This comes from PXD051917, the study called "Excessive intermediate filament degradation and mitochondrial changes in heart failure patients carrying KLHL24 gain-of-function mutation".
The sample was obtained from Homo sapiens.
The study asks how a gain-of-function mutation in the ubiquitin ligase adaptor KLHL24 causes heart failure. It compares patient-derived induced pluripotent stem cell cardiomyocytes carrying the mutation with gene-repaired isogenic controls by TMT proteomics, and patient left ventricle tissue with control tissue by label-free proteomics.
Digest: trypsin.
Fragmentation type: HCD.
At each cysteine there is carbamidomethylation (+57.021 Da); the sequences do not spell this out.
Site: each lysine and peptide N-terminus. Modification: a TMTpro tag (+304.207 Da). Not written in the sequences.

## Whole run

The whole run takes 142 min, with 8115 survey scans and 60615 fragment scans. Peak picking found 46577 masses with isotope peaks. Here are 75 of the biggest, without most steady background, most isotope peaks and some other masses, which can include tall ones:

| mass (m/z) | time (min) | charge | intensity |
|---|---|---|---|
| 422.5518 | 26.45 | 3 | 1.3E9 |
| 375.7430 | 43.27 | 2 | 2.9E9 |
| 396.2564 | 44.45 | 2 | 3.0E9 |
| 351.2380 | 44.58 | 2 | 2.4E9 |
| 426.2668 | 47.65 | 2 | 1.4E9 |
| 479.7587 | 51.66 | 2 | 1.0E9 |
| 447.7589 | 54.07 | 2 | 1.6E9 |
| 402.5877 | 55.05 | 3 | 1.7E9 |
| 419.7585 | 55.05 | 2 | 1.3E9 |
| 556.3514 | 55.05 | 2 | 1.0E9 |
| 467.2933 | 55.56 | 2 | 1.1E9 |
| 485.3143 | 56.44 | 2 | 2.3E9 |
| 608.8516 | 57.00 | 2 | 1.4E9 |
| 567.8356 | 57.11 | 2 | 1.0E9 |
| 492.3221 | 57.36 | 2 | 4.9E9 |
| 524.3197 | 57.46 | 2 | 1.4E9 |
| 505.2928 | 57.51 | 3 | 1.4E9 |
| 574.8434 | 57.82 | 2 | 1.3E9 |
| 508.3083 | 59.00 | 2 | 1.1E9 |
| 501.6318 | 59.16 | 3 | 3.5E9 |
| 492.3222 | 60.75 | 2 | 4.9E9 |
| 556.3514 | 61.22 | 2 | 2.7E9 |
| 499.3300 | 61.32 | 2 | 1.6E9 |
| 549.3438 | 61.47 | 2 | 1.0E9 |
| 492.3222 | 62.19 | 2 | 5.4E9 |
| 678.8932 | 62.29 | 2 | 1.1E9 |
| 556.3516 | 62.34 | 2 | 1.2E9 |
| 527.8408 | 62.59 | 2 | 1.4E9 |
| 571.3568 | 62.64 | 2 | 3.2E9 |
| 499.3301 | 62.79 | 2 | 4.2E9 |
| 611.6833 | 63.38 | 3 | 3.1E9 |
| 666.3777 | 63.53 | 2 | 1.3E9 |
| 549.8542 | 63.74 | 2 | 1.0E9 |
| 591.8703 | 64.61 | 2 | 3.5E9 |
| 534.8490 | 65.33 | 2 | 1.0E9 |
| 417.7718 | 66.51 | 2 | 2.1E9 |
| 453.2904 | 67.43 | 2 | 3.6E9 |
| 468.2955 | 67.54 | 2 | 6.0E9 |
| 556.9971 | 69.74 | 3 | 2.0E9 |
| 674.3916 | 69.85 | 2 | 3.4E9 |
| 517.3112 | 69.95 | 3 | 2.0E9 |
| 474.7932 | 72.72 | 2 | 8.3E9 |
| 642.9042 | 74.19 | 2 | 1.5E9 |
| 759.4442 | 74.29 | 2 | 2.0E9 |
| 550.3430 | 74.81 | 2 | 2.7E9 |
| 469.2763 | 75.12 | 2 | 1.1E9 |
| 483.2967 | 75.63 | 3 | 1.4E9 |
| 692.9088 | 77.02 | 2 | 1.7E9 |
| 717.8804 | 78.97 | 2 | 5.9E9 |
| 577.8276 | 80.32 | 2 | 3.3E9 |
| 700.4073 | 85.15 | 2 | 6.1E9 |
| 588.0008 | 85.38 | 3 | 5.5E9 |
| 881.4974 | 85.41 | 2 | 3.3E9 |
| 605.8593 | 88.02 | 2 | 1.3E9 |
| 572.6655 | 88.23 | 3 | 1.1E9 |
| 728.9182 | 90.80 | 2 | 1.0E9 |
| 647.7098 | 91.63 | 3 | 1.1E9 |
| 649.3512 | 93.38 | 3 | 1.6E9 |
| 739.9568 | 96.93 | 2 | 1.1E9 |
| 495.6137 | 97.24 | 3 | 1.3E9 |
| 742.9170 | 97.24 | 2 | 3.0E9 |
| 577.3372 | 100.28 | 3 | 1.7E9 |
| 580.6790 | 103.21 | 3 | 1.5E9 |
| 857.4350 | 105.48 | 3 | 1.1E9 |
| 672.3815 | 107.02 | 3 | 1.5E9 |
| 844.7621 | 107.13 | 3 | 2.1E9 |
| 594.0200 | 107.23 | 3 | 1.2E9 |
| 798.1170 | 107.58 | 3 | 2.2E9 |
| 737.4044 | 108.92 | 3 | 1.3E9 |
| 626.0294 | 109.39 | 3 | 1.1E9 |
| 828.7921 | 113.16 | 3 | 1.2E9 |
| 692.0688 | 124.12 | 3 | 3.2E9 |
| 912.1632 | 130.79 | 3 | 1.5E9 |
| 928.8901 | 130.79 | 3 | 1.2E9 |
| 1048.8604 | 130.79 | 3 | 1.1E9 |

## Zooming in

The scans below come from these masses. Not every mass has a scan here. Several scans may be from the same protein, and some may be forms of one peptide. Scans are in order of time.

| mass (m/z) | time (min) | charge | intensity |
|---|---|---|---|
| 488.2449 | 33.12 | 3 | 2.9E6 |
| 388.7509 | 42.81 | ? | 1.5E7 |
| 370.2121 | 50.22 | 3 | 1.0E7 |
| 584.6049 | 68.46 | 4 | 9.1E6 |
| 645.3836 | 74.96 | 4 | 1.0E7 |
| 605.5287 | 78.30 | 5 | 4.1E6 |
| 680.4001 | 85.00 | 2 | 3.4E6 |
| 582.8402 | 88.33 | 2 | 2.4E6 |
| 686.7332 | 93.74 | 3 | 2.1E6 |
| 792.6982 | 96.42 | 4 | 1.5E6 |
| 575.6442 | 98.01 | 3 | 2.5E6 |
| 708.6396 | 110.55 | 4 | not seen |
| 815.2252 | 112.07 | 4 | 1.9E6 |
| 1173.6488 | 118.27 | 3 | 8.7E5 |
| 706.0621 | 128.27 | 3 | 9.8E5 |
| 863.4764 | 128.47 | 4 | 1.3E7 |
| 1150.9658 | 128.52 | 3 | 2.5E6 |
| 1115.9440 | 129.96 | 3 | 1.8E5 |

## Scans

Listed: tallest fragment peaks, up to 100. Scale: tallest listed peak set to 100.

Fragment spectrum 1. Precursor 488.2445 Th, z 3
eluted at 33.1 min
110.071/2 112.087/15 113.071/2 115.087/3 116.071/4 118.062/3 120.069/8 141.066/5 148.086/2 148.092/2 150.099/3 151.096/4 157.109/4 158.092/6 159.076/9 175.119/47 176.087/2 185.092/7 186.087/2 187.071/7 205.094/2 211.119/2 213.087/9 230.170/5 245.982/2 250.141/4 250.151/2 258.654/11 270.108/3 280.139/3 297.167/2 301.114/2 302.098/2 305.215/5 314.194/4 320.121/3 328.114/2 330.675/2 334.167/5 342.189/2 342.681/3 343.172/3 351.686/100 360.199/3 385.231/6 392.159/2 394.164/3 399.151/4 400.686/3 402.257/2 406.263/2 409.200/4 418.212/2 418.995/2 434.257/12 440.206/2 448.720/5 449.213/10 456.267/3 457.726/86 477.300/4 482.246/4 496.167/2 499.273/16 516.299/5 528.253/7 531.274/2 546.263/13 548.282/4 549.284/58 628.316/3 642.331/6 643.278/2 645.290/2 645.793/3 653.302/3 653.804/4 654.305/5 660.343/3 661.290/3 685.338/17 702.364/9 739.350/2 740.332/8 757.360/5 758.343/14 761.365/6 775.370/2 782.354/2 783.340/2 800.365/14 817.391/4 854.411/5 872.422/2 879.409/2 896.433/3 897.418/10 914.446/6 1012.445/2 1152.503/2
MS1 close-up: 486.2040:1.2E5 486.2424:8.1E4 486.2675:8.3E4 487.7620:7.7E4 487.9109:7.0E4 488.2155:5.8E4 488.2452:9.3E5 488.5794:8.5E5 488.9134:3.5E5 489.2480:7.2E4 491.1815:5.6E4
Peak assignments: R-NH3 immonium = 112.087, y1-H2O = 157.109, y1-NH3 = 158.092, int GE-CO = 159.076, y1 = 175.119, int DP-CO = 185.092, int NA = 186.087, int GE = 187.071, int DP = 213.087, y4-NH3++ = 250.141, y4++ = 258.654, int PDG = 270.108, int GEN = 301.114, int DGE = 302.098, cleaved tag = 305.215, y2-NH3 = 314.194, int DPD = 328.114, int NAR = 342.189, y6-H2O++ = 342.681, y6-NH3++ = 343.172, y6++ = 351.686, y3-NH3 = 385.231, int PDGE = 399.151, y7-NH3++ = 400.686, y3 = 402.257, a1 = 406.263, y7++ = 409.200, b1 = 434.257, y8-H2O++ = 448.720, y8-NH3++ = 449.213, y8++ = 457.726, p-H2O+++ = 482.246, y4-NH3 = 499.273, y4 = 516.299, b2-H2O = 531.274, b2 = 549.284, y6-NH3 = 685.338, y6 = 702.364, b4 = 761.365, y7 = 817.391, y8-H2O = 896.433, y8-NH3 = 897.418, y8 = 914.446, y9-NH3 = 1012.445
Possible sequences:
1. EDPDGENARR - 0.99

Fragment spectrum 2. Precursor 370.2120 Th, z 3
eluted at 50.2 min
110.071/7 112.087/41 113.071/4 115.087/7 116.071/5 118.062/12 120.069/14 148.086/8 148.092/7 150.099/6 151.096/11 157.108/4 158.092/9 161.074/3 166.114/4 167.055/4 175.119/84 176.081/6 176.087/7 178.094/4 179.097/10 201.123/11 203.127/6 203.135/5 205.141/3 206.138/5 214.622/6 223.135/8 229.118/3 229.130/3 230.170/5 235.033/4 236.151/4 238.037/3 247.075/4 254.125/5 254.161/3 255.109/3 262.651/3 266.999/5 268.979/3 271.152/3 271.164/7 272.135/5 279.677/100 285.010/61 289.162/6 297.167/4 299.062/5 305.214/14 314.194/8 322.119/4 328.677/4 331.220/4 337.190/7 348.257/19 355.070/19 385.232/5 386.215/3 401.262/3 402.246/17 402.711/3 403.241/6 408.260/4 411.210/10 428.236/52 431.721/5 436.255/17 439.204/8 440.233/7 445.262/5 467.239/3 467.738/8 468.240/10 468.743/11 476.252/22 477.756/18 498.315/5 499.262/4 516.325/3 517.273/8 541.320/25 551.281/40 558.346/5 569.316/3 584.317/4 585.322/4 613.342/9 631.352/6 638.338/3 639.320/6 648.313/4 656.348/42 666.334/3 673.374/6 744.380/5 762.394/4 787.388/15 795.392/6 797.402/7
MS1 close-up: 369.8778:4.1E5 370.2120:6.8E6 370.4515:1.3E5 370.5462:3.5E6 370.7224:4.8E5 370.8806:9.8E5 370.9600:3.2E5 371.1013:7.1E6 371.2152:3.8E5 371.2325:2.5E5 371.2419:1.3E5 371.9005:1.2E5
Peak assignments: R-NH3 immonium = 112.087, y1-H2O = 157.108, y1-NH3 = 158.092, y2++ = 166.114, y1 = 175.119, y5-NH3++ = 271.164, y5++ = 279.677, cleaved tag = 305.214, y2-NH3 = 314.194, y6-NH3++ = 328.677, y2 = 331.220, y6++ = 337.190, a1 = 408.260, b1 = 436.255, y5-NH3 = 541.320, b2 = 551.281, y5 = 558.346, y6-NH3 = 656.348, y6 = 673.374
Possible sequences:
1. MDGLGRR - 0.40
2. MDLGGRR - 0.35
These differ by one swap of neighbours.

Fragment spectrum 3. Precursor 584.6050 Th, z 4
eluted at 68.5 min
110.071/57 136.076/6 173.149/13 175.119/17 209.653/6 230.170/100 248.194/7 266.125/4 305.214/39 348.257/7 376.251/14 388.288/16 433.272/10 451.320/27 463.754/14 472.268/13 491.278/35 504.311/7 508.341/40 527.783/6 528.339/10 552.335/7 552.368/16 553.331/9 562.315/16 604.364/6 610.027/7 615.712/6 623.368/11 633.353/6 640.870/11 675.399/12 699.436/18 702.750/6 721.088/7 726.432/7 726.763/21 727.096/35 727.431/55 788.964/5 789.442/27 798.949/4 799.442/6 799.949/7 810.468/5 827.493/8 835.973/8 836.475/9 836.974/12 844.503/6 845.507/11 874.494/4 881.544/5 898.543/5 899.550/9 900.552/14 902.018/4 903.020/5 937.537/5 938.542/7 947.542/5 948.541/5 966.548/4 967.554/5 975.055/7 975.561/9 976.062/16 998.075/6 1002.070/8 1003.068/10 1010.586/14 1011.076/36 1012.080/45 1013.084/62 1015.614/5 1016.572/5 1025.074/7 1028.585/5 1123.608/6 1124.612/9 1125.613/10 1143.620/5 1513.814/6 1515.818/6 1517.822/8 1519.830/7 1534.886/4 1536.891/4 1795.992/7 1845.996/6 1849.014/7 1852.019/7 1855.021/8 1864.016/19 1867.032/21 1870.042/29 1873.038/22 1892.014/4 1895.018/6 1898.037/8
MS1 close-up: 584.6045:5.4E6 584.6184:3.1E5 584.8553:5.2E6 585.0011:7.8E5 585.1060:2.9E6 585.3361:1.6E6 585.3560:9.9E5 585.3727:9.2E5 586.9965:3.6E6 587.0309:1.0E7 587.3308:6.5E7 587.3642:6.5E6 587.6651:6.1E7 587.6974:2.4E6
Peak assignments: cleaved tag = 305.214, a1 = 348.257, b1 = 376.251, y1 = 451.320, b2 = 491.278, y2 = 508.341, y4++ = 528.339, b3 = 604.364, b8+++ = 610.027, y8+++ = 615.712, y3 = 623.368, b6++ = 640.870
Possible sequences:
1. ADIKEDKDGK - 0.90
Likely also present: QELNHQFTK (3+, m/z 585.00): y2 = 552.368, b2 = 562.315, b3 = 675.399, y3 = 699.436, b4 = 789.442, y4 = 827.493

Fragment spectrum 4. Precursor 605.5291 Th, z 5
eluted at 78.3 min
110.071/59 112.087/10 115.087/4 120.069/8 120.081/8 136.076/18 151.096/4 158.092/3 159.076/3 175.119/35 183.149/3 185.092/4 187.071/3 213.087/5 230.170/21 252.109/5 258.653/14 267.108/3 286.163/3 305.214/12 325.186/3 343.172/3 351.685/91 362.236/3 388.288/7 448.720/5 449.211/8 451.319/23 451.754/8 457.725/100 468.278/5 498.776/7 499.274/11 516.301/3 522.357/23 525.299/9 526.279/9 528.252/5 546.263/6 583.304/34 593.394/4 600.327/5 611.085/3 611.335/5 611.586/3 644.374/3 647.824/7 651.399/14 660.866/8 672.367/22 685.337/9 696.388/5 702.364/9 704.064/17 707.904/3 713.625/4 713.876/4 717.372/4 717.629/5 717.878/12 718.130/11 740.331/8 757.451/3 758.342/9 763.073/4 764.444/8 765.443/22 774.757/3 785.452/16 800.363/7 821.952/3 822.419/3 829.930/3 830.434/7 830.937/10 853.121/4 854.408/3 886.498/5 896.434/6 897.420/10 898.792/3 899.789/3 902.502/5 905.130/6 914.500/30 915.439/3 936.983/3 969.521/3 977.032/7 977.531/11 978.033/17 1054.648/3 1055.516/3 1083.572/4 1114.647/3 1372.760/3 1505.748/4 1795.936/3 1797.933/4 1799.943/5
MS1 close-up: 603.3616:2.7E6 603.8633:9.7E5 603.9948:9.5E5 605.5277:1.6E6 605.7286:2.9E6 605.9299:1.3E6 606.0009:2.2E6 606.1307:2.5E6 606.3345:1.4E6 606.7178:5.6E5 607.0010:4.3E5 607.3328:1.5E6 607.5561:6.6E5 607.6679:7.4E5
Against scan 1, this peptide measures about 1560.90 Da heavier. Recurring here: that scan's y1, y4, y4++, y6, y6++ and y8++.
Peak assignments: R-NH3 immonium = 112.087, Y immonium = 136.076, y1-NH3 = 158.092, int GE-CO = 159.076, y1 = 175.119, int DP-CO = 185.092, int GE = 187.071, int DP = 213.087, y4++ = 258.653, cleaved tag = 305.214, int PLN = 325.186, y6-NH3++ = 343.172, y6++ = 351.685, y8-H2O++ = 448.720, y8-NH3++ = 449.211, y8++ = 457.725, b1 = 468.278, b6++ = 498.776, y4-NH3 = 499.274, y4 = 516.301, b2 = 583.304, b9++ = 660.866, y6-NH3 = 685.337, b3 = 696.388, y6 = 702.364, b13+++ = 704.064, b15+++ = 774.757, y7-NH3 = 800.363, y8-H2O = 896.434, y8-NH3 = 897.420, y13-H2O = 1799.943
Possible sequences:
1. YDLSGRPLNIKEDPDGENARR - 0.90
Likely also present: GYFLEHNEAK (3+, m/z 606.00): y1 = 451.319, y2 = 522.357, b2 = 525.299, y3 = 651.399, b3 = 672.367, y4 = 765.443, b4 = 785.452, y5 = 902.502

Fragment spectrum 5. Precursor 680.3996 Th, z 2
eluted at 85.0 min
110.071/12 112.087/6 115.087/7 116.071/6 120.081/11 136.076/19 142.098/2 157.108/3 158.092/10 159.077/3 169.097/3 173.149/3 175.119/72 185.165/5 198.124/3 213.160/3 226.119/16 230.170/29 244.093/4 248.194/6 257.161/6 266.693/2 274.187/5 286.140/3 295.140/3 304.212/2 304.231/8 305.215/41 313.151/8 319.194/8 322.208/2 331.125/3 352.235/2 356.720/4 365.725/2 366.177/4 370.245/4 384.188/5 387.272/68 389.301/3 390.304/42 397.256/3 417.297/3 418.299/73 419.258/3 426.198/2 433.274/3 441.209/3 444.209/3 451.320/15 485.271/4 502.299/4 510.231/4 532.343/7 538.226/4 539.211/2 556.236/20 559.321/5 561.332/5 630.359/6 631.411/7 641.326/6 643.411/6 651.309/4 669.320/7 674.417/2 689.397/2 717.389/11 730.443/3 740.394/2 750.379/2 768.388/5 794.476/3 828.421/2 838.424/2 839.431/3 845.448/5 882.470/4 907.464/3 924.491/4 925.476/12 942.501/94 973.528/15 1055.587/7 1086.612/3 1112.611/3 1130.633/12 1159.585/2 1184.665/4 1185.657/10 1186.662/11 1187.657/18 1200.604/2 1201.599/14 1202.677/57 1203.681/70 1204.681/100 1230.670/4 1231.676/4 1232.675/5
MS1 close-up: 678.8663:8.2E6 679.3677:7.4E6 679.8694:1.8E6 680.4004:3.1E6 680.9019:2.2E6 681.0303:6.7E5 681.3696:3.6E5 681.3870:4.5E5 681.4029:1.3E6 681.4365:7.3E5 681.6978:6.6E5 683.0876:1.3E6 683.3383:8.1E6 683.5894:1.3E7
Peak assignments: R-NH3 immonium = 112.087, y1-H2O = 157.108, y1-NH3 = 158.092, int SA = 159.077, y1 = 175.119, int LV-CO = 185.165, int PQ-CO = 198.124, int LV = 213.160, int PQ = 226.119, int AGD = 244.093, y2-NH3 = 257.161, y2 = 274.187, int GDL = 286.140, int PQS-H2O = 295.140, cleaved tag = 305.215, int PQS = 313.151, int SAGD = 331.125, y3-NH3 = 370.245, int PQSA = 384.188, y3 = 387.272, a1 = 390.304, b1 = 418.299, int PQSAG = 441.209, y4-NH3 = 485.271, y4 = 502.299, int PQSAGD = 556.236, y5 = 559.321, y6 = 630.359, b3 = 643.411, y7 = 717.389, b4 = 730.443, y8-NH3 = 828.421, y8 = 845.448, y9-H2O = 924.491, y9-NH3 = 925.476, y9 = 942.501, b7 = 973.528, b8 = 1086.612
Possible sequences:
1. LPQSAGDLVR - 0.99

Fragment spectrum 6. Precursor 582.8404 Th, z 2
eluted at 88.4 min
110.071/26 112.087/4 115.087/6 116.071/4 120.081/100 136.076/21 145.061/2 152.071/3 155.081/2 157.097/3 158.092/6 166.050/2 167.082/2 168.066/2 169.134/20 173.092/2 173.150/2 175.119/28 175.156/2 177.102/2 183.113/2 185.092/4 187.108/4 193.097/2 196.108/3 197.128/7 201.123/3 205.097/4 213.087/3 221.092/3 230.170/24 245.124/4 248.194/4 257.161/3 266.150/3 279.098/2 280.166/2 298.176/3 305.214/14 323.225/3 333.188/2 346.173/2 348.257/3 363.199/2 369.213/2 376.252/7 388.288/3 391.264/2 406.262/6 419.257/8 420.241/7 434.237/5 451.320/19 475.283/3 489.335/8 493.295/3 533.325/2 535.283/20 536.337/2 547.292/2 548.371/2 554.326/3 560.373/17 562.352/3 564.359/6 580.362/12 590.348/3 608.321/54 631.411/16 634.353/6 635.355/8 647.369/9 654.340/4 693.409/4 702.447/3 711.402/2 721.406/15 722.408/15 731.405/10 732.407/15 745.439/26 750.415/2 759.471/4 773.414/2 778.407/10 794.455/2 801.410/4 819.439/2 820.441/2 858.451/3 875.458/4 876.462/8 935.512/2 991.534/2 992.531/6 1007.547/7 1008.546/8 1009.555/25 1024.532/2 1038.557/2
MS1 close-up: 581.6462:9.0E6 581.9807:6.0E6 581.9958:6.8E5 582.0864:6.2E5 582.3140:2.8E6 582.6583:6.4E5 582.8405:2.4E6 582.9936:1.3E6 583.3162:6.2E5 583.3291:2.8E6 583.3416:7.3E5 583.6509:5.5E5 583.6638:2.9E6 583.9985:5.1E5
Peak assignments: R-NH3 immonium = 112.087, y1-NH3 = 158.092, y1 = 175.119, y2-NH3 = 257.161, cleaved tag = 305.214, b1 = 420.241, a3 = 562.352, b3 = 590.348, b4 = 647.369, y7 = 745.439, a5 = 750.415, b5 = 778.407
Possible sequences:
1. DGLGMIVR - 0.90
Likely also present: TSDIFGSPVTATSR (3+, m/z 581.65): y3 = 363.199, y4 = 434.237, b2 = 493.295, y5 = 535.283, b3 = 608.321, y6 = 634.353, b4 = 721.406, y7 = 731.405, y9 = 875.458

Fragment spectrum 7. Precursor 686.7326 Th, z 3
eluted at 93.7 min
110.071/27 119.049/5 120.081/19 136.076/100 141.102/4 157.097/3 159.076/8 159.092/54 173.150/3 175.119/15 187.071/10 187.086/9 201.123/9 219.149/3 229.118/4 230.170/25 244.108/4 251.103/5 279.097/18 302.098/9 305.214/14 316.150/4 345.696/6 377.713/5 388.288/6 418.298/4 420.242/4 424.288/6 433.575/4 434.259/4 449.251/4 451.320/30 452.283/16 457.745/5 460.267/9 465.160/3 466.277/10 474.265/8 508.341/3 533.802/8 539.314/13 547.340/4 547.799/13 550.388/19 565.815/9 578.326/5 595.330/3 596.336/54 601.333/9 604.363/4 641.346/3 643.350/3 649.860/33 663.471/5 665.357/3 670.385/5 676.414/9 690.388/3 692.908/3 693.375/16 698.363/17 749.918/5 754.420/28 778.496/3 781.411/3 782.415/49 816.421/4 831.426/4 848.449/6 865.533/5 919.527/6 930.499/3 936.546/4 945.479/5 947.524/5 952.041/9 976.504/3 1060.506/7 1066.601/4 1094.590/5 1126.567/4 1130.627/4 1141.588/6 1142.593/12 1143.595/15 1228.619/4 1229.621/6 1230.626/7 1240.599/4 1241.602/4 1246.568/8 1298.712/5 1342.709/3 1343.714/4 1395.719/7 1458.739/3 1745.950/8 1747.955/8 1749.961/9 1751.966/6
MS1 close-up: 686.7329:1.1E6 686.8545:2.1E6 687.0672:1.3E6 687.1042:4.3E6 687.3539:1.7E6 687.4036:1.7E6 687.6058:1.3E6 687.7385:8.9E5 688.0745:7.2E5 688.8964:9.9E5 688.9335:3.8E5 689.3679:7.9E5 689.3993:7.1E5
Peak assignments: F immonium = 120.081, cleaved tag = 305.214, b3++ = 345.696, y1 = 451.320, b6++ = 474.265, b7++ = 547.799, y2 = 550.388, y3 = 663.471, b3 = 690.388, b10++ = 698.363, y4 = 778.496, b5-NH3 = 831.426, b5 = 848.449, y5 = 865.533, a6 = 919.527, b6-NH3 = 930.499, b6 = 947.524, a7 = 1066.601, b7 = 1094.590, b10 = 1395.719
Possible sequences:
1. RNDTGVFVSDIVK - 0.99

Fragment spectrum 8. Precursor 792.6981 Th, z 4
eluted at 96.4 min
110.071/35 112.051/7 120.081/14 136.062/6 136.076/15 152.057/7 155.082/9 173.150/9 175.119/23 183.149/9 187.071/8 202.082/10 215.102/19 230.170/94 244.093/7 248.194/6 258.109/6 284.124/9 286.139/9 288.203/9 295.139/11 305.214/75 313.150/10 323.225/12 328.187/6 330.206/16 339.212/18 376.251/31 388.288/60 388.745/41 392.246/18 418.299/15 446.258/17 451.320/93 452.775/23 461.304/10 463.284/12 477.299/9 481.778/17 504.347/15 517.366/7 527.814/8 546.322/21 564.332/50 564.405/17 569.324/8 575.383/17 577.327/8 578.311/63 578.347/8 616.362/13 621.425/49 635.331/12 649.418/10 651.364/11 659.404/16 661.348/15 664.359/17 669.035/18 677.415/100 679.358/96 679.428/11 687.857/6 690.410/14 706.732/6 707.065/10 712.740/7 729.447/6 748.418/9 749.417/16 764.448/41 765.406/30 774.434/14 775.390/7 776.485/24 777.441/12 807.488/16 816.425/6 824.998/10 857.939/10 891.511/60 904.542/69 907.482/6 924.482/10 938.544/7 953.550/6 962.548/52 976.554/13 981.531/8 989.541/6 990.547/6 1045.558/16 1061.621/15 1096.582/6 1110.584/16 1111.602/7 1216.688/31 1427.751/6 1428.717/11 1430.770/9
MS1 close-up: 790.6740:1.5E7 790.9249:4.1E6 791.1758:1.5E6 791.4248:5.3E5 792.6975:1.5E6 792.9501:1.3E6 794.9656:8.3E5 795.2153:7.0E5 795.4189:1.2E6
Peak assignments: int GEG = 244.093, int DAA = 258.109, int PGE = 284.124, int VDA = 286.139, int PSQ-H2O = 295.139, cleaved tag = 305.214, int PSQ = 313.150, int LVD = 328.187, b1 = 376.251, y1 = 451.320, y6++ = 452.775, b2 = 477.299, b3-H2O = 546.322, b3 = 564.332, y2 = 564.405, int AAK = 575.383, y3 = 621.425, a4 = 649.418, b4-H2O = 659.404, b4 = 677.415, int DAAK = 690.410, b5 = 776.485, y5 = 807.488, y10++ = 824.998, b6 = 891.511, y6 = 904.542, y13++ = 953.550, b7 = 962.548, b14++ = 976.554, b8 = 1061.621, y9 = 1216.688
Possible sequences:
1. ATSLVDAVNSDAAKPSQPGEGLK - 0.99

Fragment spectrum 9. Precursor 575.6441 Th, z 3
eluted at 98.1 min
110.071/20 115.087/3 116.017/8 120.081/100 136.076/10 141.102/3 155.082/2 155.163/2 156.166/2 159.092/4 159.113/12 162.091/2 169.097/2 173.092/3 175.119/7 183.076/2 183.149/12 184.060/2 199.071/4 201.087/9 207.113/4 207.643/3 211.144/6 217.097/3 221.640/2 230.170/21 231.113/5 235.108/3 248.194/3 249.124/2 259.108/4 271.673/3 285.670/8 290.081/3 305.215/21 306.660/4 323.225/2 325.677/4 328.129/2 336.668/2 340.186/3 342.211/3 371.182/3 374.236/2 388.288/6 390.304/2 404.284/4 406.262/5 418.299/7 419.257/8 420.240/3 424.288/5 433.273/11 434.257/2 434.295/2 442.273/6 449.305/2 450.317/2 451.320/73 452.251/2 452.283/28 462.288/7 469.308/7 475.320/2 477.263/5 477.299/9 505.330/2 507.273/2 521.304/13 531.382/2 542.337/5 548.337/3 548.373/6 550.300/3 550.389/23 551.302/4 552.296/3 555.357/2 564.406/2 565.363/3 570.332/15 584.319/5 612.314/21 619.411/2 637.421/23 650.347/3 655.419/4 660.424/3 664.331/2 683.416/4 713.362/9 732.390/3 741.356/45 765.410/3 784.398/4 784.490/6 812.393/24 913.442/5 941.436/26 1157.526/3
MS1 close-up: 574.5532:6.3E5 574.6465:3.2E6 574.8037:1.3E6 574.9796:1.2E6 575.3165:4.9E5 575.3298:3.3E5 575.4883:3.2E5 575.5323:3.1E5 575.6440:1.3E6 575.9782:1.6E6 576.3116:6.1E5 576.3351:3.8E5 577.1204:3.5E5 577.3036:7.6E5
Peak assignments: F immonium = 120.081, int EA-CO = 173.092, int EA-H2O = 183.076, int EA = 201.087, int FS-CO = 207.113, int FS-H2O = 217.097, int FS = 235.108, int CE = 290.081, cleaved tag = 305.215, a1 = 424.288, y1-NH3 = 434.295, y1 = 451.320, b1 = 452.283, y2 = 550.389, a2 = 584.319, b2 = 612.314, y3-H2O = 619.411, y3 = 637.421, a3 = 713.362, b3 = 741.356, a4 = 784.398, y4 = 784.490, b4 = 812.393, a5 = 913.442, b5 = 941.436, b7-H2O = 1157.526
Possible sequences:
1. FCEAEFSVK - 0.99

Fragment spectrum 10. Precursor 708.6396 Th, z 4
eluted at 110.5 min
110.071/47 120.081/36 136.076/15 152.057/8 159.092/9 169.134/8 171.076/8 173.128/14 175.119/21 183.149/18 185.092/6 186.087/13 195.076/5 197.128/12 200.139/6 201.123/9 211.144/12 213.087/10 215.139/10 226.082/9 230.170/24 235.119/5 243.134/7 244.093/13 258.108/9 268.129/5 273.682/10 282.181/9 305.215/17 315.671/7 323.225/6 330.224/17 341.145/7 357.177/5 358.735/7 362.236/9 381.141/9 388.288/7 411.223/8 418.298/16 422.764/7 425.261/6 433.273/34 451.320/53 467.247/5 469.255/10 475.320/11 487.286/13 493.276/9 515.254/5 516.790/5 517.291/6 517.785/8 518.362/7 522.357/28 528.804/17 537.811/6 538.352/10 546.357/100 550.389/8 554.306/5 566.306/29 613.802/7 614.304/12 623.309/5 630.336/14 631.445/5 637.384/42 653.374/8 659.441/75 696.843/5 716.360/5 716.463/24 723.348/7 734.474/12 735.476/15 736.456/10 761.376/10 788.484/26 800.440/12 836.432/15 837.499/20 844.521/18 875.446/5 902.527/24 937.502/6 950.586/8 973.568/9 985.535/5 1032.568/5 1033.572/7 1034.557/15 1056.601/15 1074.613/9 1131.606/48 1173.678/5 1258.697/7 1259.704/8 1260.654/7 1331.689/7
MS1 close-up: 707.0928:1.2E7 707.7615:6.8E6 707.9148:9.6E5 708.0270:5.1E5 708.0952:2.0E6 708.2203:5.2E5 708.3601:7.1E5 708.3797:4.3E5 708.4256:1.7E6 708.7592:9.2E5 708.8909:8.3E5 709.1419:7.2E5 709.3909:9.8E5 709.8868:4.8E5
Peak assignments: H immonium = 110.071, F immonium = 120.081, y1 = 175.119, int PLA = 282.181, cleaved tag = 305.215, int LEN = 357.177, int PLAE = 411.223, y3 = 425.261, b1 = 433.273, y7++ = 469.255, y8++ = 517.785, a2 = 518.362, b2 = 546.357, y4 = 554.306, y9++ = 566.306, a3 = 631.445, y5 = 653.374, b3 = 659.441, b4 = 788.484, y6 = 800.440, b5 = 902.527, y7 = 937.502, y8 = 1034.557, y9 = 1131.606, y10 = 1260.654, y11 = 1331.689
Possible sequences:
1. QILENLSTSPLAEPPHFVEHIR - 0.99

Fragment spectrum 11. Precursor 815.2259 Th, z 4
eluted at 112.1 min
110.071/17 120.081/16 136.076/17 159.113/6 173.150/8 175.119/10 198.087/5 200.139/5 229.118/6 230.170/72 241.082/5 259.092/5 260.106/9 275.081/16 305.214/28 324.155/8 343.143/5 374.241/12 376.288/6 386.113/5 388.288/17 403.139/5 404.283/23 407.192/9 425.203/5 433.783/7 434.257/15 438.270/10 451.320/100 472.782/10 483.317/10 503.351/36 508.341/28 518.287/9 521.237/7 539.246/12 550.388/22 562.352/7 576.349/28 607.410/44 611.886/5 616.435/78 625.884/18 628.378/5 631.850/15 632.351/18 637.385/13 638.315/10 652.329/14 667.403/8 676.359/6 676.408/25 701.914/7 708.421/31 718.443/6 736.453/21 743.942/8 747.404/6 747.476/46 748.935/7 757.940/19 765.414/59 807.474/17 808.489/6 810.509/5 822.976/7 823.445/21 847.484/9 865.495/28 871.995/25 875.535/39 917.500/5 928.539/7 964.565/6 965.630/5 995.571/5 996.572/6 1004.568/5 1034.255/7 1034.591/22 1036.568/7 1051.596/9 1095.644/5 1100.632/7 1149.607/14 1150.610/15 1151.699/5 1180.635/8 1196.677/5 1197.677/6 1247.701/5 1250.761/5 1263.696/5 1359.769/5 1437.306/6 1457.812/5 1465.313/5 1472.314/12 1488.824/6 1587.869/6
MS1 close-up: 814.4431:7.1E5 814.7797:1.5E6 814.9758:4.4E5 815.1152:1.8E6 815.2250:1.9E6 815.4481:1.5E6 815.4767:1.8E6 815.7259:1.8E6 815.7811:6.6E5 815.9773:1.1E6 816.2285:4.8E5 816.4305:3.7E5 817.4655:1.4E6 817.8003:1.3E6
Peak assignments: F immonium = 120.081, Y immonium = 136.076, cleaved tag = 305.214, b2++ = 433.783, b1 = 434.257, y1 = 451.320, b3++ = 483.317, y2 = 508.341, b5++ = 576.349, b6++ = 625.884, y6++ = 628.378, y3 = 637.385, b7-H2O++ = 667.403, b7++ = 676.408, y7++ = 701.914, y4 = 708.421, int KVGE = 718.443, b8-H2O++ = 748.935, b8++ = 757.940, b9++ = 807.474, int LFKD = 808.489, y9++ = 822.976, y5 = 823.445, b10++ = 871.995, b11++ = 928.539, b3 = 965.630, y12++ = 1004.568, b5 = 1151.699, y16++ = 1196.677, b6 = 1250.761
Possible sequences:
1. EKVGEVTYVELFKDAEGK - 0.99

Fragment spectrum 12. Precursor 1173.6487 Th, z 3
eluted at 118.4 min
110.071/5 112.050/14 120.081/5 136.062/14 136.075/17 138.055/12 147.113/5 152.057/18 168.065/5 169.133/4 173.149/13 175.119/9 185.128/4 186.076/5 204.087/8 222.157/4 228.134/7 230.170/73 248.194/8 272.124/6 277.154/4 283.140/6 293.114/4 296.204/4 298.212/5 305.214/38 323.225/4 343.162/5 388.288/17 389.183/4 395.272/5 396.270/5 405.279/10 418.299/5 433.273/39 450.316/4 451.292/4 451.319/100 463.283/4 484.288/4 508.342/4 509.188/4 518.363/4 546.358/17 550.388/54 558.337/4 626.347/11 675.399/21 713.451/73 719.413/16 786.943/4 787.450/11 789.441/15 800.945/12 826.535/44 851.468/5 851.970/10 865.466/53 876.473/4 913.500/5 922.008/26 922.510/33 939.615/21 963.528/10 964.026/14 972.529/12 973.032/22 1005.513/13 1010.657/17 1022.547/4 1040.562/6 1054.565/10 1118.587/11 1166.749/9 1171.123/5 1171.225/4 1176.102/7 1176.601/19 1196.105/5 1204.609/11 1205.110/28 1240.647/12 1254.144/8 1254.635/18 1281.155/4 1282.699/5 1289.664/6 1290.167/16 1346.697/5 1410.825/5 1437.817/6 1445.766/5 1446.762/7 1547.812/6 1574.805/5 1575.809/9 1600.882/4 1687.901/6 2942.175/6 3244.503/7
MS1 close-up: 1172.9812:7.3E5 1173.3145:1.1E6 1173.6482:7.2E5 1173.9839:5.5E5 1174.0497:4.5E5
Peak assignments: none made
Possible sequences: unassigned

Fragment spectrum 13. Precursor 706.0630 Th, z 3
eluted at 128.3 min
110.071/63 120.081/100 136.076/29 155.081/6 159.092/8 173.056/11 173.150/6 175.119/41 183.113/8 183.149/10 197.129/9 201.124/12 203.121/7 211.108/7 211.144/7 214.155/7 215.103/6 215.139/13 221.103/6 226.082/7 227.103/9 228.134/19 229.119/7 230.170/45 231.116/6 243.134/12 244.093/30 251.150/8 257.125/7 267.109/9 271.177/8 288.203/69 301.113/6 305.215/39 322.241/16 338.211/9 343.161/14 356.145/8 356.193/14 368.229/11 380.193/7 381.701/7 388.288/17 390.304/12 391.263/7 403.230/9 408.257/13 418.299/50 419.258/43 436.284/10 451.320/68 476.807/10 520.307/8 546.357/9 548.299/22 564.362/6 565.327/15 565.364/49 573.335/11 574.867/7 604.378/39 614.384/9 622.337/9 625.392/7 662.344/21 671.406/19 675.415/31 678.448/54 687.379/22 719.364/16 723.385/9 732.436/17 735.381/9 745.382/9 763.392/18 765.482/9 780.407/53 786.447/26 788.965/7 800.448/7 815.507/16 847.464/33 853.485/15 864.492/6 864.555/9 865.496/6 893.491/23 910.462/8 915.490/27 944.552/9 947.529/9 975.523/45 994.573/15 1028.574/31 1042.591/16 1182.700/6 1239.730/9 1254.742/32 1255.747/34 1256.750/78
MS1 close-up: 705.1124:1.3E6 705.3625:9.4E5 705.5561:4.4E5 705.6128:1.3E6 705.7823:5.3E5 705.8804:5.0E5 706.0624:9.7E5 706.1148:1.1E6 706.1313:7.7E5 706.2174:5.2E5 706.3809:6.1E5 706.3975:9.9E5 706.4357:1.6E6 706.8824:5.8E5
Peak assignments: W immonium = 159.092, y1 = 175.119, int AGD = 244.093, y2-NH3 = 271.177, y2 = 288.203, int GDQ = 301.113, cleaved tag = 305.215, int EVN = 343.161, a1 = 390.304, y3 = 403.230, b1 = 418.299, y5 = 573.335, b2 = 604.378, b3 = 675.415, y6 = 687.379, b4 = 732.436, y7 = 786.447, b5 = 847.464, y8 = 915.490, a6 = 947.529, b6 = 975.523, y9 = 1028.574
Possible sequences:
1. LWAGDQILEVNGIDLR - 0.99

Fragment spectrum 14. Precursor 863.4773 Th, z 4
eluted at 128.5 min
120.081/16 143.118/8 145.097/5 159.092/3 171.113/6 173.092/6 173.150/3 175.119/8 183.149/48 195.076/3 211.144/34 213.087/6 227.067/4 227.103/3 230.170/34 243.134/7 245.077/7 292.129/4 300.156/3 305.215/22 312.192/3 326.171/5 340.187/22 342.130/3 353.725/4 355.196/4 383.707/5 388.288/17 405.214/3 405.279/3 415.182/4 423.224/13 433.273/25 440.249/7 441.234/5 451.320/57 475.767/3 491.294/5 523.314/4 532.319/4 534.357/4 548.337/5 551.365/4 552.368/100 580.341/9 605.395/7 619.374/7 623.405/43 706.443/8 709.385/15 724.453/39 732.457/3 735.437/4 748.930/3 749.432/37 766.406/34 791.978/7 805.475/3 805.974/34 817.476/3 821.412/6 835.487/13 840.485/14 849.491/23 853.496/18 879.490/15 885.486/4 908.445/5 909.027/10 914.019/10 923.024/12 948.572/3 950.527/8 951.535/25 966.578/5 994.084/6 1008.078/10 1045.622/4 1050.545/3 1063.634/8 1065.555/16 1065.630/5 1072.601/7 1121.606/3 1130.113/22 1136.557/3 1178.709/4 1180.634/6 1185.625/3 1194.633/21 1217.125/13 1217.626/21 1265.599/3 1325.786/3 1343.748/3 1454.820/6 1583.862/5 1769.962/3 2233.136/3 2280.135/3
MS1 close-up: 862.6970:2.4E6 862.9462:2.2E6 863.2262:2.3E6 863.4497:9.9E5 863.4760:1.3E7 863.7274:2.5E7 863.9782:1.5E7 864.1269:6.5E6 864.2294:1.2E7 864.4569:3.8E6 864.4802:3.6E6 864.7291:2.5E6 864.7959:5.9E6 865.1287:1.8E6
Peak assignments: F immonium = 120.081, int GL-CO = 143.118, int TA-CO = 145.097, int GL = 171.113, int TA = 173.092, int PL-CO = 183.149, int PL = 211.144, int ED-H2O = 227.067, int EP = 227.103, int LE = 243.134, int ED = 245.077, int SFG = 292.129, int EGL = 300.156, cleaved tag = 305.215, int EPL = 340.187, int DEP = 342.130, y4-H2O++ = 353.725, int LSFG = 405.214, a1 = 405.279, int GLED = 415.182, b1 = 433.273, int PLET = 441.234, y1 = 451.320, y7-H2O++ = 523.314, y7++ = 532.319, y2-H2O = 534.357, int DK = 548.337, y2 = 552.368, b2 = 580.341, y3-H2O = 605.395, int ADK = 619.374, y3 = 623.405, y4-H2O = 706.443, b3 = 709.385, y4 = 724.453, int LADK = 732.457, b8++ = 749.432, b4 = 766.406, b9++ = 805.974, y5-H2O = 835.487, b10-H2O++ = 840.485, b10++ = 849.491, y5 = 853.496, b5 = 879.490, b11-H2O++ = 914.019, b11++ = 923.024, y6-H2O = 948.572, b6 = 950.527, b12++ = 951.535, y6 = 966.578, b13++ = 1008.078, y7-H2O = 1045.622, y7 = 1063.634, b7 = 1065.555, b14++ = 1072.601, b15-NH3++ = 1121.606, b15++ = 1130.113, b16-H2O++ = 1185.625, b16++ = 1194.633
Possible sequences:
1. QFEGLADKLSFGLEDEPLETATK - 0.99
Likely also present: WNTDSVEEFLSEKLER (3+, m/z 864.13): y1 = 175.119, b4 = 821.412, b5 = 908.445, y6 = 1065.630, b7 = 1136.557, y7 = 1178.709, b8 = 1265.599, y9 = 1454.820, y10 = 1583.862, y12 = 1769.962

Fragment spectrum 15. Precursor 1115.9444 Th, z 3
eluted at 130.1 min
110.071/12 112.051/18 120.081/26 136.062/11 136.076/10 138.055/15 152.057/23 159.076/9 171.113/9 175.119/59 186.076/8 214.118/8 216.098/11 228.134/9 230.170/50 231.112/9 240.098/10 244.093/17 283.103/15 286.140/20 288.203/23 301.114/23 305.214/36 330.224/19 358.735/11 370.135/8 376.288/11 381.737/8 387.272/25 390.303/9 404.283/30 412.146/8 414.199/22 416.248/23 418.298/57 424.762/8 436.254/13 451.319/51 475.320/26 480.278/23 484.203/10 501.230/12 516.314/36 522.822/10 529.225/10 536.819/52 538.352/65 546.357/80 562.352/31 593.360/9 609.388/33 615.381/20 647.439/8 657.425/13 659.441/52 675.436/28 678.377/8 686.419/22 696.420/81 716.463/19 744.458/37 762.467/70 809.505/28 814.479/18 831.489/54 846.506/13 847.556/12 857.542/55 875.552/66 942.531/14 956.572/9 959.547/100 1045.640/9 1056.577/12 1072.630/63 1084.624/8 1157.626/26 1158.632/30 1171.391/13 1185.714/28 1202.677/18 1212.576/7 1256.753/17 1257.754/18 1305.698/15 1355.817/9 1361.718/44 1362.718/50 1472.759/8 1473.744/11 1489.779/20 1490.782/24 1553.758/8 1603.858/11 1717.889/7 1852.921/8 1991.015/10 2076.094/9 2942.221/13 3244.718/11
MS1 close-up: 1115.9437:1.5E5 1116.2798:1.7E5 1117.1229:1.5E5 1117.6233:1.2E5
Peak assignments: F immonium = 120.081, y1 = 175.119, int IGD = 286.140, y2 = 288.203, int GDQ = 301.114, cleaved tag = 305.214, y3 = 387.272, a1 = 390.303, int QIGD = 414.199, b1 = 418.298, y4 = 516.314, b2 = 546.357, y5 = 615.381, b3 = 659.441, y6 = 686.419, b4 = 716.463, y7 = 814.479, b5 = 831.489, y8 = 942.531, b6 = 959.547, y9 = 1056.577, b7 = 1072.630, y10 = 1157.626, y10 M+1 = 1158.632, b8 = 1185.714, b9 = 1256.753, b9 M+1 = 1257.754, b10 = 1355.817, y12 = 1361.718, y12 M+1 = 1362.718, y13-NH3 = 1472.759, y13 = 1489.779, y13 M+1 = 1490.782
Possible sequences:
1. IQIGDQIIAVDGTNLQGFTNQQAVEVLR as its M+1 isotope - 0.98

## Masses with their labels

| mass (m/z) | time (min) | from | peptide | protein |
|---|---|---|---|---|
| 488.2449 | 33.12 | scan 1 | EDPDGENARR | MYEF2 |
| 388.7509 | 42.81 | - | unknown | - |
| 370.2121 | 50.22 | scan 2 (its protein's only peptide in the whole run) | MDGLGRR (only a guess) | DENND2D, if the peptide is right (rests on one peptide) |
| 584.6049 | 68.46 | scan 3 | ADIKEDKDGK | MYEF2 |
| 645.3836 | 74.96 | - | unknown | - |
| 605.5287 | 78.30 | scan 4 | YDLSGRPLNIKEDPDGENARR | MYEF2 |
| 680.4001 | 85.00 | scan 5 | LPQSAGDLVR | NTAN1 |
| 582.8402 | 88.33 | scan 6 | DGLGMIVR | MPDZ |
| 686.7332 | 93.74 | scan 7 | RNDTGVFVSDIVK | MPDZ |
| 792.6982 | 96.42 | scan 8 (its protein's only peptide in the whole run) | ATSLVDAVNSDAAKPSQPGEGLK | ABL1 (rests on one peptide) |
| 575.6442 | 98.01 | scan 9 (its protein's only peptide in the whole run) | FCEAEFSVK | ECM1 (rests on one peptide) |
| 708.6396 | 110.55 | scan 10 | QILENLSTSPLAEPPHFVEHIR | NTAN1 |
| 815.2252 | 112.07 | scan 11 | EKVGEVTYVELFKDAEGK | MYEF2 |
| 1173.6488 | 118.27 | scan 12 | unknown | - |
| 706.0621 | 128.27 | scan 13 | LWAGDQILEVNGIDLR | MPDZ |
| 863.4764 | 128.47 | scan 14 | QFEGLADKLSFGLEDEPLETATK | ERLIN2 |
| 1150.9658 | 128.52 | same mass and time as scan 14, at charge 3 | QFEGLADKLSFGLEDEPLETATK | ERLIN2 |
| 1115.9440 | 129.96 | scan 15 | IQIGDQIIAVDGTNLQGFTNQQAVEVLR as its M+1 isotope | MPDZ |

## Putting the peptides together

- Scans 1, 3, 4 and 11: 4 peptides of Myelin expression factor 2 (MYEF2, Q9P2K5). These scans cover residues 122-139, 164-184 and 262-271 of its 600 residues.
- Scans 5 and 10: 2 peptides of Protein N-terminal asparagine amidohydrolase (NTAN1, Q96AB6). These scans cover residues 12-21 and 248-269 of its 310 residues.
- Scans 6, 7, 13 and 15: 4 peptides of Multiple PDZ domain protein (MPDZ, O75970). These scans cover residues 422-449, 1027-1034, 1671-1686 and 1744-1756 of its 2070 residues.